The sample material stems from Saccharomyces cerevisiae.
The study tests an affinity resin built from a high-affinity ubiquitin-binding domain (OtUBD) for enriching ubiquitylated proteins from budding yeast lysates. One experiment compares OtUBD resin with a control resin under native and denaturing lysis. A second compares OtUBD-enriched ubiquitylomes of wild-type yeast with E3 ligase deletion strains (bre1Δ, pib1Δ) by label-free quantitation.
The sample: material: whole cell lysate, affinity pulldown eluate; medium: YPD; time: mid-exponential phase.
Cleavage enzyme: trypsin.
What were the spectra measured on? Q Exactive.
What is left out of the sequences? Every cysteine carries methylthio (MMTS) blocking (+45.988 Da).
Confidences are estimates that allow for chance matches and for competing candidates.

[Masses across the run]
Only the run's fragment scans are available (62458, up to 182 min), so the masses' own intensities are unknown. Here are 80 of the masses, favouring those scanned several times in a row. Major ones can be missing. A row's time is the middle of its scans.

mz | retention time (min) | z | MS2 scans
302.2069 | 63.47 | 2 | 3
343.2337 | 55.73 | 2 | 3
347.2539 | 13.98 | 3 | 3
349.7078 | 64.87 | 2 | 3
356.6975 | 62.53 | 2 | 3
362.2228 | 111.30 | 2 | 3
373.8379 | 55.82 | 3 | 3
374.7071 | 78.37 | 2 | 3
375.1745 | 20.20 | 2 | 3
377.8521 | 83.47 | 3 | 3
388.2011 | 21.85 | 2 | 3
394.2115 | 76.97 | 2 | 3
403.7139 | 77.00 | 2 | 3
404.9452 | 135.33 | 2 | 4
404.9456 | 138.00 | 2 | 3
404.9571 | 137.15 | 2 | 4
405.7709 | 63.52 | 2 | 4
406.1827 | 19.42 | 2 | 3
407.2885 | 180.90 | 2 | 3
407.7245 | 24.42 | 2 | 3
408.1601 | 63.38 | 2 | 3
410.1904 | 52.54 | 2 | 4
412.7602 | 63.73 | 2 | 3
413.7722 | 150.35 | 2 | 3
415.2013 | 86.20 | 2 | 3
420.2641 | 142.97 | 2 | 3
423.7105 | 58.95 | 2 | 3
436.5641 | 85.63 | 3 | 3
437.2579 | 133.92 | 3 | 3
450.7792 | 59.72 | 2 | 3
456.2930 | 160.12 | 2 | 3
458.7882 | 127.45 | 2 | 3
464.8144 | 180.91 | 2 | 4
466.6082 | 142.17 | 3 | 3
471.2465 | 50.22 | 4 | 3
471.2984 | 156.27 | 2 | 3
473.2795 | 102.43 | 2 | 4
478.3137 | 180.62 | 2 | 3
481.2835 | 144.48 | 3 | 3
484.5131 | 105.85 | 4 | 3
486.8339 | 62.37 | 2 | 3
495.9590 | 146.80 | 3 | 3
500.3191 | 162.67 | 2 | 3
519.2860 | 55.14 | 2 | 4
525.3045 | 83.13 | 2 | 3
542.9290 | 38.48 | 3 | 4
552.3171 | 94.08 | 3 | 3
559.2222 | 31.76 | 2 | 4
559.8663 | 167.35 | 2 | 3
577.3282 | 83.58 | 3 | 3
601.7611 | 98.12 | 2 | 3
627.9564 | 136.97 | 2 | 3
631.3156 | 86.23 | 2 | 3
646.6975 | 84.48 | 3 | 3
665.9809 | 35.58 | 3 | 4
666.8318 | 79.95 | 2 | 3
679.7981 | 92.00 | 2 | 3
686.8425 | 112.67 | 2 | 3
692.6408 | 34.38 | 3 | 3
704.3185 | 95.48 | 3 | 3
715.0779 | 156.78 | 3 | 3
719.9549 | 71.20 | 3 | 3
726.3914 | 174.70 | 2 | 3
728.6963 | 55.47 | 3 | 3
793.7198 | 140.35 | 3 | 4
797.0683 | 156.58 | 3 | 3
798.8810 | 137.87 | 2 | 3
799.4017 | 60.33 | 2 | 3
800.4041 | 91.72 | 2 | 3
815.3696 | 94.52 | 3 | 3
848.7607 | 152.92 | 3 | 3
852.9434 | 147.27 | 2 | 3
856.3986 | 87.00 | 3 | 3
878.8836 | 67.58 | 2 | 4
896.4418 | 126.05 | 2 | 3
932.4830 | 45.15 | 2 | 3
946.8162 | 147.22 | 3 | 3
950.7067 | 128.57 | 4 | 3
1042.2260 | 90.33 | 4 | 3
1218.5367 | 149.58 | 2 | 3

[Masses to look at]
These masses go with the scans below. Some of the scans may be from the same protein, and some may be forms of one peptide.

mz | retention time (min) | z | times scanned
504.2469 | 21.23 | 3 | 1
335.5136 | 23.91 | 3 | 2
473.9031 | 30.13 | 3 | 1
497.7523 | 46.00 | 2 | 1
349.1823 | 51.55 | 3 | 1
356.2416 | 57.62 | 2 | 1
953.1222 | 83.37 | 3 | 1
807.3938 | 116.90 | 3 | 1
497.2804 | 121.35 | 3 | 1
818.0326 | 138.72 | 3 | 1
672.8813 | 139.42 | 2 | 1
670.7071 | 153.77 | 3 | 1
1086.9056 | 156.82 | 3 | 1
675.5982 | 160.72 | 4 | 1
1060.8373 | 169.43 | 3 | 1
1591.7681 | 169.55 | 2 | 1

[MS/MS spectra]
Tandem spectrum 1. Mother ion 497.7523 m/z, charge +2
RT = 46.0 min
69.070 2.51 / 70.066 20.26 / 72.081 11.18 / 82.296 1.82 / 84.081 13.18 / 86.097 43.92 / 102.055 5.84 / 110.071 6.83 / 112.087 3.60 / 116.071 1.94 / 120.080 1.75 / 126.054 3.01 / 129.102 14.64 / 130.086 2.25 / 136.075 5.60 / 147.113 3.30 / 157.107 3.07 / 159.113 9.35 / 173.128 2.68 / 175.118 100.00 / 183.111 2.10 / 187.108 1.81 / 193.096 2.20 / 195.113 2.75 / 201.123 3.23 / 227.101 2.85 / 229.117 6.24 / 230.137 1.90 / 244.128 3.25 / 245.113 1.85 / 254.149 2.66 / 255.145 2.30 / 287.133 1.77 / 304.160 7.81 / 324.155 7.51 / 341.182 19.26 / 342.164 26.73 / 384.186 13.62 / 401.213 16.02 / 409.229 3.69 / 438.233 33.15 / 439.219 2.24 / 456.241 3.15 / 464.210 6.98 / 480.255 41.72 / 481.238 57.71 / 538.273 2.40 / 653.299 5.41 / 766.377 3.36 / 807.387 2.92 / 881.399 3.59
ID: IDIDEPHR
Match probability: 0.99
Protein: pH-response regulator protein palF/RIM8 (RIM8, P53179)
Explained peaks:
175.12 y1
409.23 y3
538.27 y4
653.30 y5
766.38 y6
881.40 y7
229.12 b2
157.11 y1-H2O
439.22 b4-H2O
201.12 a2
70.07 imm. P
86.10 imm. L/I
102.06 imm. E
110.07 imm. H
112.09 imm. R-NH3

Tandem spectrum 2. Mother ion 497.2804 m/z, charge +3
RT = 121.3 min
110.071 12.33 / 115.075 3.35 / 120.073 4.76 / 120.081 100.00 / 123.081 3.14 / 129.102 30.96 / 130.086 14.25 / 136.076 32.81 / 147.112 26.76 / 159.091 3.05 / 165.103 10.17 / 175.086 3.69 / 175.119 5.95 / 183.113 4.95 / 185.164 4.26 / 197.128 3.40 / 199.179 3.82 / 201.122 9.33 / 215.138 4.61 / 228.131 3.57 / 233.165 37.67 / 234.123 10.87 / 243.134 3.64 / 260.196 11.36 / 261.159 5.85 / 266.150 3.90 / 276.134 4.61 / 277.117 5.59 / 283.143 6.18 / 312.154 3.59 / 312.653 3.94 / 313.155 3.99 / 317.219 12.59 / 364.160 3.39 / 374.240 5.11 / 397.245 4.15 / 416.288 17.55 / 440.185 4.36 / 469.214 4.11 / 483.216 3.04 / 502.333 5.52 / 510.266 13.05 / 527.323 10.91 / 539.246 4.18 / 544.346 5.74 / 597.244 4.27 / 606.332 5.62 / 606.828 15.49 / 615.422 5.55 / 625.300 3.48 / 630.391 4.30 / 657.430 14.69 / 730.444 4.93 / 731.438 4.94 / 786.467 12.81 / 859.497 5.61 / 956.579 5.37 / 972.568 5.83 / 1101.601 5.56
ID: LFQELEDIKNLK
Match probability: 0.99
Protein: Protein DOP1 (DOP1, Q03921)
Explained peaks:
147.11 y1
260.20 y2
374.24 y3
502.33 y4
615.42 y5
730.44 y6
972.57 y8
261.16 b2
129.10 y1-H2O
130.09 y1-NH3
606.33 y10-H2O^2+
233.17 a2
215.14 internal EL-CO
243.13 internal EL
276.13 internal FQ
120.08 imm. F

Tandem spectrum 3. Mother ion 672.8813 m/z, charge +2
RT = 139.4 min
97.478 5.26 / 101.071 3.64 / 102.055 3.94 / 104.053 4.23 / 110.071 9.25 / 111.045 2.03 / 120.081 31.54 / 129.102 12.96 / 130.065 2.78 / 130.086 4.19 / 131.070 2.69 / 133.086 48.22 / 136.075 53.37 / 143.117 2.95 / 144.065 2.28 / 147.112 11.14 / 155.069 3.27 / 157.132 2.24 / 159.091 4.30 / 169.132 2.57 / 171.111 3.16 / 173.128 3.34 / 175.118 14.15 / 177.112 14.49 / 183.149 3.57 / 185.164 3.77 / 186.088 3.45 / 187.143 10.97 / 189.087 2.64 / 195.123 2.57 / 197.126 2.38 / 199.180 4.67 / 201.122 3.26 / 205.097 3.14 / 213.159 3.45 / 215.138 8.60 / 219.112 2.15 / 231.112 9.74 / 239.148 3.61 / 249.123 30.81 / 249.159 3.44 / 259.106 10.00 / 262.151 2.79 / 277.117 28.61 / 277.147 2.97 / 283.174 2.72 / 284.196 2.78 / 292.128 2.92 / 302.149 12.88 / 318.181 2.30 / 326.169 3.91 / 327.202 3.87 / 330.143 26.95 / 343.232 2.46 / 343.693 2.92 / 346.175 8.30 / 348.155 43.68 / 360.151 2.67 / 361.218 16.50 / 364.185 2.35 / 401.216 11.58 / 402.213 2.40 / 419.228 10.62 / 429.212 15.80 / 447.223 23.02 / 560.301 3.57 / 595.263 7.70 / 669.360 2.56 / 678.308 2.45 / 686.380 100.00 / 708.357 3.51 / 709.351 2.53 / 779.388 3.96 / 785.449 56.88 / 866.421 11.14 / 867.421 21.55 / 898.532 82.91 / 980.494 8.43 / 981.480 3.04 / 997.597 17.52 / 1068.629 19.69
ID: EFAVIVPLDVSR
Match probability: 0.99
Protein: pH-response regulator protein palF/RIM8 (RIM8, P53179)
Explained peaks:
175.12 y1
262.15 y2
361.22 y3
686.38 y6
343.69 y6^2+
785.45 y7
898.53 y8
997.60 y9
1068.63 y10
277.12 b2
348.16 b3
447.22 b4
560.30 b5
669.36 y6-NH3
259.11 b2-H2O
330.14 b3-H2O
429.21 b4-H2O
102.06 a1
249.12 a2
419.23 a4
143.12 internal AV-CO
169.13 internal VP-CO
171.11 internal AV
185.16 internal VI-CO
197.13 internal VP
213.16 internal VI
219.11 internal FA
284.20 internal AVI
318.18 internal FAV
326.17 internal PLD
120.08 imm. F

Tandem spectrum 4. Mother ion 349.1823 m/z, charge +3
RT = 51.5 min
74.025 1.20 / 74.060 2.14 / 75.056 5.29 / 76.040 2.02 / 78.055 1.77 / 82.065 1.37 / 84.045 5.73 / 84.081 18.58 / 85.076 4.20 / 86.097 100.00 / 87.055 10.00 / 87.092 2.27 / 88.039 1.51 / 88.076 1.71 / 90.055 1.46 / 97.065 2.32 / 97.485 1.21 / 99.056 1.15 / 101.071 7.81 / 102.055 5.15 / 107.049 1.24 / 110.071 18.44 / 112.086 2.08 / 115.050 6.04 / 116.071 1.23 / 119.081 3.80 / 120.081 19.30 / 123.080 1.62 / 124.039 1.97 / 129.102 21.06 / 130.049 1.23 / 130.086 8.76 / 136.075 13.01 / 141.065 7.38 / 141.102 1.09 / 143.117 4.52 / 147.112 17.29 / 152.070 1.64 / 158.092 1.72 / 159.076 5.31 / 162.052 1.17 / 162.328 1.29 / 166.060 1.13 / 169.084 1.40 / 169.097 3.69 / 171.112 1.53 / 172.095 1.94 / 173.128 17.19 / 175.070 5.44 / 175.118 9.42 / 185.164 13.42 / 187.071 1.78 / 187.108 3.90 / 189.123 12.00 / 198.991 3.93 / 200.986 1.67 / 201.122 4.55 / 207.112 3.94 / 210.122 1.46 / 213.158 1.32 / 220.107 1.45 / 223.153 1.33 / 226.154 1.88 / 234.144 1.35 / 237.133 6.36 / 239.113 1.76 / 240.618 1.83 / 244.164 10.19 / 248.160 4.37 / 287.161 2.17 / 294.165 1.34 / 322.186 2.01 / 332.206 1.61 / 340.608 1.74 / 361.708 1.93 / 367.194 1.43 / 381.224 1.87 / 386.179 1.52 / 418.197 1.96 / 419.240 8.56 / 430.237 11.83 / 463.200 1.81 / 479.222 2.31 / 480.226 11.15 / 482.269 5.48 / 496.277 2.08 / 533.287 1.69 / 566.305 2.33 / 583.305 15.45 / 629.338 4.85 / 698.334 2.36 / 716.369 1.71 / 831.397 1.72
ID: GEHRFPFR
Match probability: 0.99
Protein: pH-response regulator protein palF/RIM8 (RIM8, P53179)
Explained peaks:
175.12 y1
322.19 y2
419.24 y3
210.12 y3^2+
566.31 y4
361.71 y5^2+
430.24 y6^2+
287.16 y6^3+
187.07 b2
480.23 b4
240.62 b4^2+
158.09 y1-NH3
463.20 b4-NH3
159.08 a2
84.05 imm. E-H2O
102.06 imm. E
110.07 imm. H
112.09 imm. R-NH3
120.08 imm. F

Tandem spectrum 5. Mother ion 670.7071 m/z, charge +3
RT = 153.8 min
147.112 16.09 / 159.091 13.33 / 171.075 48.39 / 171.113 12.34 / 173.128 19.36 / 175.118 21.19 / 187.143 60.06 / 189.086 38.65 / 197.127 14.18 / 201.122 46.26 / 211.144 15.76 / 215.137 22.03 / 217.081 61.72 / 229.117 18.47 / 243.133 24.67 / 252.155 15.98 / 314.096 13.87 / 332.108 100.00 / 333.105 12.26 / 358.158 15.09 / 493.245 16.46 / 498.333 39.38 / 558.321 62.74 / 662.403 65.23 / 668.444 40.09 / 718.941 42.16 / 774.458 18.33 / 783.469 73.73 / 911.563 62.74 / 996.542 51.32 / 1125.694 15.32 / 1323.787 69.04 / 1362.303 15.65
ID: TDDLELPTTLKDGLPLLR
Match probability: 0.99
Protein: Protein DOP1 (DOP1, Q03921)
Explained peaks:
175.12 y1
498.33 y4
668.44 y6
783.47 y7
911.56 y8
1125.69 y10
1323.79 y12
662.40 y12^2+
718.94 y13^2+
217.08 b2
332.11 b3
774.46 y14-H2O^2+
314.10 b3-H2O
189.09 a2
171.11 internal GL
187.14 internal TL-CO
197.13 internal TL-H2O
201.12 internal DL-CO
211.14 internal LP
215.14 internal TL
229.12 internal DL
243.13 internal LE
358.16 internal DLE

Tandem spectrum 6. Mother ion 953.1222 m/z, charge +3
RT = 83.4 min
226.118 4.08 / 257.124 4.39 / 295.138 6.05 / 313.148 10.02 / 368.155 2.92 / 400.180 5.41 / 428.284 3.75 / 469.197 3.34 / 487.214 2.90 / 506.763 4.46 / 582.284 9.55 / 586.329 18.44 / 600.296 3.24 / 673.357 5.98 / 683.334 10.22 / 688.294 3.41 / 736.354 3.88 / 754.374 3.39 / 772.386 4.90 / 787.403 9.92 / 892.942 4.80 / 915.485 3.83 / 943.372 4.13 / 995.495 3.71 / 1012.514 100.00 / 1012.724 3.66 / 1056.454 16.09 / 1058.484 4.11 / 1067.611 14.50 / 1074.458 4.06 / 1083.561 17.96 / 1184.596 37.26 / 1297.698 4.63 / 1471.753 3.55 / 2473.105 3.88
ID: SEQQQSDASIPSQSSITAPQNSPSNLR
Match probability: 0.90
Protein: pH-response regulator protein palF/RIM8 (RIM8, P53179)
Explained peaks:
586.33 y5
673.36 y6
787.40 y7
1012.51 y9
506.76 y9^2+
1083.56 y10
1184.60 y11
1297.70 y12
1471.75 y14
688.29 b6
1074.46 b10
995.50 y9-NH3
943.37 b9-H2O
1056.45 b10-H2O
226.12 internal PQ
257.12 internal QQ
295.14 internal PSQ-H2O
313.15 internal PSQ
400.18 internal PSQS
487.21 internal PSQSS
600.30 internal PSQSSI

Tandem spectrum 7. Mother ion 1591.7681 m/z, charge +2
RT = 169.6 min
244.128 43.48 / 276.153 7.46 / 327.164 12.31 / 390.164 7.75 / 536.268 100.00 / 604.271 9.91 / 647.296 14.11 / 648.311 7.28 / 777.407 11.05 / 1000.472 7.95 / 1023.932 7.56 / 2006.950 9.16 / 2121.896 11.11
ID: TAALPTQNYVDSIDNFLDDFYLQPYEK at M+2
Match probability: 0.55
Could also be: none of these, probability 0.45
Protein: Iron transport multicopper oxidase FET3 (FET3, P38993), if the peptide is right
Explained peaks:
276.15 y2
536.27 y4
777.41 y6
2006.95 y16
244.13 b3
647.30 y5-NH3
327.16 internal PTQ
390.16 internal PYE
604.27 internal PTQNY

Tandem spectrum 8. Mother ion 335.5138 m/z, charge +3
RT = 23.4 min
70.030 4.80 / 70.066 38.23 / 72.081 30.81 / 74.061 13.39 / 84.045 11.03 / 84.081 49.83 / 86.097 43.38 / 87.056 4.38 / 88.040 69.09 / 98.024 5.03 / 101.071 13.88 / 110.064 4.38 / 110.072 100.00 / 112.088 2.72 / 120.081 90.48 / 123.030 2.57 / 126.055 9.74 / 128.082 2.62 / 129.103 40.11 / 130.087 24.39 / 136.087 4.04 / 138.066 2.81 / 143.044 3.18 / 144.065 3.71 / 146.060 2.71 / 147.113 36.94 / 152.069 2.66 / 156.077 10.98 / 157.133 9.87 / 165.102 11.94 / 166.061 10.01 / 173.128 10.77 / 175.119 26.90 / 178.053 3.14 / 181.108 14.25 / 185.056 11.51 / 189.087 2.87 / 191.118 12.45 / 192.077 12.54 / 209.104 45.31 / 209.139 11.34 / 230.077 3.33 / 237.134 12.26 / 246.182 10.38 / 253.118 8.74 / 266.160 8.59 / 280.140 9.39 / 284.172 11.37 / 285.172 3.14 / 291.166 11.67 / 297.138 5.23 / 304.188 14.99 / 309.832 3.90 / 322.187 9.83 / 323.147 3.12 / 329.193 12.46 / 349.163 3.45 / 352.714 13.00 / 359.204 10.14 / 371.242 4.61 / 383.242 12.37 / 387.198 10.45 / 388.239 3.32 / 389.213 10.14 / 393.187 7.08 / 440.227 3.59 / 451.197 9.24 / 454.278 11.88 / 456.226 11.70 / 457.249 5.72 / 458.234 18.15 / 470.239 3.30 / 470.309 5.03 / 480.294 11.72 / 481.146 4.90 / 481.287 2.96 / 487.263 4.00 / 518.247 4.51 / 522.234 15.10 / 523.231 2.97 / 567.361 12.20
ID: DNAHIAHVK
Match probability: 0.99
Protein: SED5-binding protein 3 (SFB3, P38810)
Explained peaks:
147.11 y1
74.06 y1^2+
246.18 y2
383.24 y3
454.28 y4
567.36 y5
352.71 y6^2+
388.24 y7^2+
230.08 b2
129.10 y1-H2O
130.09 y1-NH3
88.04 a1
322.19 internal AHI
323.15 internal NAH
72.08 imm. V
84.08 imm. K-NH3
86.10 imm. L/I
87.06 imm. N
110.07 imm. H

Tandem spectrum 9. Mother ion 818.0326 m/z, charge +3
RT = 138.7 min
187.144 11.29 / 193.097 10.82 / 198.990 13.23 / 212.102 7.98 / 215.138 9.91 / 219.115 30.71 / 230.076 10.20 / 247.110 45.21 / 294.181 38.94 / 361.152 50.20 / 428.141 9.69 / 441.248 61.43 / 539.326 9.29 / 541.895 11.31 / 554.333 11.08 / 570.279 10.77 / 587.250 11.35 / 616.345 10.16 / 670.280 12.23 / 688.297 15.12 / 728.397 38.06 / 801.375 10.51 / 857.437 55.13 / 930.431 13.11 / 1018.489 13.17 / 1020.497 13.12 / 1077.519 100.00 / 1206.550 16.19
ID: M(+15.99)VNPETLENDSEGYESSIFFK
Match probability: 0.99
Protein: pH-response regulator protein palF/RIM8 (RIM8, P53179)
Explained peaks:
294.18 y2
441.25 y3
554.33 y4
728.40 y6
857.44 y7
1020.50 y8
1077.52 y9
1206.55 y10
247.11 b2
361.15 b3
587.25 b5
688.30 b6
801.38 b7
930.43 b8
670.28 b6-H2O
219.12 a2
187.14 internal TL-CO
212.10 internal NP
215.14 internal TL
230.08 internal ND
570.28 internal PETLE

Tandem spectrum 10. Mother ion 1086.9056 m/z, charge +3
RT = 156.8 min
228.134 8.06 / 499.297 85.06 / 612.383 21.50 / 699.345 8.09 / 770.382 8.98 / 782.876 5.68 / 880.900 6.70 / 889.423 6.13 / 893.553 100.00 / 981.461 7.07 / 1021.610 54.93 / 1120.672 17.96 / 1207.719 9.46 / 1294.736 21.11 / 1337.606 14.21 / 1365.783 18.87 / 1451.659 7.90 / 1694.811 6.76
ID: NLLTEGEHSNIENLETVASSVQPALIPNIR
Match probability: 0.90
Protein: Protein STE5 (STE5, P32917)
Explained peaks:
499.30 y4
612.38 y5
893.55 y8
1021.61 y9
1120.67 y10
1207.72 y11
1294.74 y12
1365.78 y13
228.13 b2
981.46 b9
1451.66 b13
782.88 b14^2+
889.42 b16-NH3^2+

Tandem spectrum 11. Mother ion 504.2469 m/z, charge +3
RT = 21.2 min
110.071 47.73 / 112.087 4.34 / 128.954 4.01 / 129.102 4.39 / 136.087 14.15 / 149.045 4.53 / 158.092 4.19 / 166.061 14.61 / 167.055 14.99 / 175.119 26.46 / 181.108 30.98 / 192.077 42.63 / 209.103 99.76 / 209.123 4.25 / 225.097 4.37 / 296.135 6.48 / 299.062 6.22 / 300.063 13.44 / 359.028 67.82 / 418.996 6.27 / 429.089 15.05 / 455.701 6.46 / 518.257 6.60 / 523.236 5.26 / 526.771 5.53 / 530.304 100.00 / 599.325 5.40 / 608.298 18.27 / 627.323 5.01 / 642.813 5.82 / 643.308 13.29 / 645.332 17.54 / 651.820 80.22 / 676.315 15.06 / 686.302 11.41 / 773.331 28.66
ID: unassigned

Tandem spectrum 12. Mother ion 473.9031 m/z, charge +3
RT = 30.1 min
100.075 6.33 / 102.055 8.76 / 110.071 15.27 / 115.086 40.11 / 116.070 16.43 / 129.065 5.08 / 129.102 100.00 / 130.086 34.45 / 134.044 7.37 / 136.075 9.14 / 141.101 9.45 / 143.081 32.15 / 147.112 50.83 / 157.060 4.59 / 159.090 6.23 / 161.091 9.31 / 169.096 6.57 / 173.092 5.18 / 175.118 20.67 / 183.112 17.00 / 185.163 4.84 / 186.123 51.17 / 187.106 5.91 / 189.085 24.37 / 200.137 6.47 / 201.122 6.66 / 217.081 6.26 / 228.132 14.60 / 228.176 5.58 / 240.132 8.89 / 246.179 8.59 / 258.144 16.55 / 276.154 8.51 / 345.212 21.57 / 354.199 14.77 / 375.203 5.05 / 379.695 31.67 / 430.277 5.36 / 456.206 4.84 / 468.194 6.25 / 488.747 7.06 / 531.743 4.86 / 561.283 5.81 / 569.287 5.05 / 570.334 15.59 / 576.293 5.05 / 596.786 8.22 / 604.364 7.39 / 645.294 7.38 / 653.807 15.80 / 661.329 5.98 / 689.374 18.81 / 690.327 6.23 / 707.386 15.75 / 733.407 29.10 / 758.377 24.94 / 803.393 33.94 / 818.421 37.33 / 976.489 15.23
ID: LNSESAKEEGVEK
Match probability: 0.99
Protein: Transaldolase NQM1 (NQM1, P53228)
Explained peaks:
147.11 y1
276.15 y2
561.28 y5
690.33 y6
818.42 y7
976.49 y9
488.75 y9^2+
596.79 y11^2+
653.81 y12^2+
228.13 b2
129.10 y1-H2O
130.09 y1-NH3
258.14 y2-H2O
645.29 y12-NH3^2+
200.14 a2
102.06 imm. E

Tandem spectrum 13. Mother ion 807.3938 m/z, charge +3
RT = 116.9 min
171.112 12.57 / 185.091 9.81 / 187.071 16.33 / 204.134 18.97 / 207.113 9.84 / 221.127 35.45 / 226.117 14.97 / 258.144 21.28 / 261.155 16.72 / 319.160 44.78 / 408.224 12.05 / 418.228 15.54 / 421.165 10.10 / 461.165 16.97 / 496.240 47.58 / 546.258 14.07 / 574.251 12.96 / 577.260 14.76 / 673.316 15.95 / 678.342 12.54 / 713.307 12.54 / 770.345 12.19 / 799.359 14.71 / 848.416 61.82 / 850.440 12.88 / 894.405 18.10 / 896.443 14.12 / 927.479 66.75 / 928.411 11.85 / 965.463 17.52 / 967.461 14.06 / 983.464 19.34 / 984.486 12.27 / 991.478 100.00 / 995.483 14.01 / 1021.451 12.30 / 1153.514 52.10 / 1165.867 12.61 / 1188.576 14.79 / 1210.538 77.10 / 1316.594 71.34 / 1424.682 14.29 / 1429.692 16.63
ID: IATGTHSDLSFGELPSEM(+15.99)IVN(+0.98)GK
Match probability: 0.90
Protein: Mitochondrial inner membrane i-AAA protease supercomplex subunit MGR1 (MGR1, P25573)
Explained peaks:
204.13 y2
319.16 y3
418.23 y4
678.34 y6
991.48 y9
496.24 y9^2+
896.44 b9
1429.69 b14
927.48 y9-CH4SO
965.46 b10-H2O
461.17 internal PSEM(+15.99)
574.25 internal PSEM(+15.99)I
673.32 internal PSEM(+15.99)IV

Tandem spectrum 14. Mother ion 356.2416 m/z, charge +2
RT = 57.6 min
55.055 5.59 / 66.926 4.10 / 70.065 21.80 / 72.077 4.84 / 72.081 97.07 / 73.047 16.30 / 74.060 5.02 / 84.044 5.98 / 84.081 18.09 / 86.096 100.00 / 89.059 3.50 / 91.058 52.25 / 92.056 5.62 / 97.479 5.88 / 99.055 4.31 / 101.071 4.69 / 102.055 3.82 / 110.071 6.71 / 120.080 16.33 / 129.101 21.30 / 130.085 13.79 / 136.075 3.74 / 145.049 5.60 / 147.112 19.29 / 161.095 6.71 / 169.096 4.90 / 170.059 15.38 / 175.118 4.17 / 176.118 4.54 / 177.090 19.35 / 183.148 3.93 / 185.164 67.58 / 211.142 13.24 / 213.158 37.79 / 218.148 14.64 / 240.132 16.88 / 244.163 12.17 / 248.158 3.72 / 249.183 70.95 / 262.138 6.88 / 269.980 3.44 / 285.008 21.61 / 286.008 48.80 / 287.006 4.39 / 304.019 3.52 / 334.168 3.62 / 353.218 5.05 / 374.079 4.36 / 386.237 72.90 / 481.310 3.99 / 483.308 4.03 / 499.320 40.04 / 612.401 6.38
ID: VLLPAAK
Match probability: 0.75
Could also be: VILPAAK, probability 0.25
The I/L forms fit the peaks equally well.
Protein: Protein DOP1 (DOP1, Q03921) (or a close relative)
Explained peaks, assuming the first:
147.11 y1
218.15 y2
386.24 y4
499.32 y5
612.40 y6
213.16 b2
129.10 y1-H2O
130.09 y1-NH3
185.16 a2
169.10 internal PA
183.15 internal LP-CO
211.14 internal LP
240.13 internal PAA
353.22 internal LPAA
70.07 imm. P
72.08 imm. V
84.08 imm. K-NH3
86.10 imm. L/I

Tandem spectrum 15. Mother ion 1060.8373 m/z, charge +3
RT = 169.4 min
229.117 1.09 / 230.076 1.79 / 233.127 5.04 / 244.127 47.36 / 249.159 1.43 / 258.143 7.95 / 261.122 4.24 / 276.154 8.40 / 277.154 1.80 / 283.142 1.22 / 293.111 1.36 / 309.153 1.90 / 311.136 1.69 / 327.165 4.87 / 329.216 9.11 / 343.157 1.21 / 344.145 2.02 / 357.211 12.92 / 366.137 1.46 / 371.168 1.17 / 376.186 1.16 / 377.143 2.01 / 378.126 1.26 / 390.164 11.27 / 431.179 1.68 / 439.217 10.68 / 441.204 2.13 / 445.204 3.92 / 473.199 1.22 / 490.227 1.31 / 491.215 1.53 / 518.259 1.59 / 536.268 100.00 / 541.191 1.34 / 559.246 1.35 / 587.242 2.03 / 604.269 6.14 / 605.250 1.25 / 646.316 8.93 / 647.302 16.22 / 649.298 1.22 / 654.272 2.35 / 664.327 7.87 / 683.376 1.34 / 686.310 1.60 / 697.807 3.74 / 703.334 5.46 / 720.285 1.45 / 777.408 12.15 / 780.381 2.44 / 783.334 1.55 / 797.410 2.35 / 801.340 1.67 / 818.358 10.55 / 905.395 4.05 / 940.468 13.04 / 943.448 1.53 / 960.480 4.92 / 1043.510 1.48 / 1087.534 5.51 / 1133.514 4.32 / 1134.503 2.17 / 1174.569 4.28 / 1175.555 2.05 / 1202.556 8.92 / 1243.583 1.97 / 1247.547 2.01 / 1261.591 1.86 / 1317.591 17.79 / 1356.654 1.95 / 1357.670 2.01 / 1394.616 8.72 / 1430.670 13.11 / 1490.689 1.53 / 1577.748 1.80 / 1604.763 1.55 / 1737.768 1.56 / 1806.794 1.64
ID: TAALPTQNYVDSIDNFLDDFYLQPYEK
Match probability: 0.99
Protein: Iron transport multicopper oxidase FET3 (FET3, P38993)
Explained peaks:
276.15 y2
439.22 y3
536.27 y4
664.33 y5
777.41 y6
940.47 y7
1087.53 y8
1202.56 y9
1317.59 y10
1430.67 y11
1577.75 y12
1806.79 y14
244.13 b3
357.21 b4
683.38 b7
797.41 b8
960.48 b9
1174.57 b11
1261.59 b12
258.14 y2-H2O
518.26 y4-H2O
646.32 y5-H2O
647.30 y5-NH3
780.38 b8-NH3
943.45 b9-NH3
1243.58 b12-H2O
1356.65 b13-H2O
1357.67 b13-NH3
329.22 a4
229.12 internal ID
230.08 internal DN
233.13 internal PY-CO
249.16 internal YL-CO
261.12 internal PY
277.15 internal YL
283.14 internal FY-CO
293.11 internal YE
309.15 internal PTQ-H2O
311.14 internal FY
327.17 internal PTQ
343.16 internal IDN
344.15 internal LDD
376.19 internal FLD
377.14 internal DNF
378.13 internal DDF
390.16 internal PYE
441.20 internal PTQN
490.23 internal IDNF
541.19 internal DDFY
604.27 internal PTQNY
703.33 internal PTQNYV

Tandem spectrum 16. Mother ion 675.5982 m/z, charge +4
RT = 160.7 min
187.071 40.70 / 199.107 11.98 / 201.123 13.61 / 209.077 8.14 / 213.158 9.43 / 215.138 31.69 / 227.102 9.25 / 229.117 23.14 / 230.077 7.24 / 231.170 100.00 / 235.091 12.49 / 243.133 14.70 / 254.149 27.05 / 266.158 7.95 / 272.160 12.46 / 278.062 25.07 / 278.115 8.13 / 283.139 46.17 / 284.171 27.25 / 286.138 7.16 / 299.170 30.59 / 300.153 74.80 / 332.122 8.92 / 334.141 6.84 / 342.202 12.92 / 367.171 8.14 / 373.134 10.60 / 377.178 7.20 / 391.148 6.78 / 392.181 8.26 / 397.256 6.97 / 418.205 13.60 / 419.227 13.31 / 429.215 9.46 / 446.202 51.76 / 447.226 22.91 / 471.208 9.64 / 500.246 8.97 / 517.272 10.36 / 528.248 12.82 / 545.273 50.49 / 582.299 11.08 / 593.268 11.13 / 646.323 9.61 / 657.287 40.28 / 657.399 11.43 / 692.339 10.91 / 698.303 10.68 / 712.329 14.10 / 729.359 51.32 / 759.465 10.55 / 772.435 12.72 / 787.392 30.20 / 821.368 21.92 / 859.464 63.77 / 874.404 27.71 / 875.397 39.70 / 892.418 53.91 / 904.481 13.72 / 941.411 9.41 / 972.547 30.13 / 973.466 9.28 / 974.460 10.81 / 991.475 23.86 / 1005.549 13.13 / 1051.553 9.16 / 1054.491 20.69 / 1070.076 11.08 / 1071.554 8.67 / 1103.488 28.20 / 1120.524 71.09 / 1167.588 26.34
ID: AVQCIPENDELKDILISDFLIHK
Match probability: 0.90
Protein: Protein STE5 (STE5, P32917)
Explained peaks:
284.17 y2
397.26 y3
657.40 y5
772.44 y6
859.46 y7
972.55 y8
1070.08 y18^2+
299.17 b3
266.16 y2-H2O

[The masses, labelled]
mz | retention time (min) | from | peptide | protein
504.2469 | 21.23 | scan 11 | unknown | -
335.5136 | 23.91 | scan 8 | DNAHIAHVK | SFB3
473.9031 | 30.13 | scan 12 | LNSESAKEEGVEK | NQM1
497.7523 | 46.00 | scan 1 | IDIDEPHR | RIM8
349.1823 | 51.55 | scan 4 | GEHRFPFR | RIM8
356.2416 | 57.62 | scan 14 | VLLPAAK (I or L uncertain) | DOP1 (or a close relative)
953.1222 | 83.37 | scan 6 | SEQQQSDASIPSQSSITAPQNSPSNLR | RIM8
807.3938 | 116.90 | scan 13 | IATGTHSDLSFGELPSEM(+15.99)IVN(+0.98)GK | MGR1
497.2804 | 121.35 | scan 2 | LFQELEDIKNLK | DOP1
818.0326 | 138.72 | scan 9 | M(+15.99)VNPETLENDSEGYESSIFFK | RIM8
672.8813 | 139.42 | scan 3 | EFAVIVPLDVSR | RIM8
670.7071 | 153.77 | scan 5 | TDDLELPTTLKDGLPLLR | DOP1
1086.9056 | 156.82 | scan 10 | NLLTEGEHSNIENLETVASSVQPALIPNIR | STE5
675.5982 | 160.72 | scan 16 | AVQCIPENDELKDILISDFLIHK | STE5
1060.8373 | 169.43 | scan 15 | TAALPTQNYVDSIDNFLDDFYLQPYEK | FET3
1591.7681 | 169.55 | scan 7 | TAALPTQNYVDSIDNFLDDFYLQPYEK at M+2 (uncertain) | FET3, if the peptide is right

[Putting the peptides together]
- Scans 1, 3, 4, 6 and 9: 5 peptides of pH-response regulator protein palF/RIM8 (RIM8, P53179). These scans cover residues 41-48, 137-144, 191-202, 415-435 and 463-489 of its 542 residues.
- Scans 2, 5 and 14: 3 peptides of Protein DOP1 (DOP1, Q03921). These scans cover residues 265-271, 468-479 and 1634-1651 of its 1698 residues. 1 of the peptides could also come from a close relative.
- Scans 10 and 16: 2 peptides of Protein STE5 (STE5, P32917). These scans cover residues 236-258 and 830-859 of its 917 residues.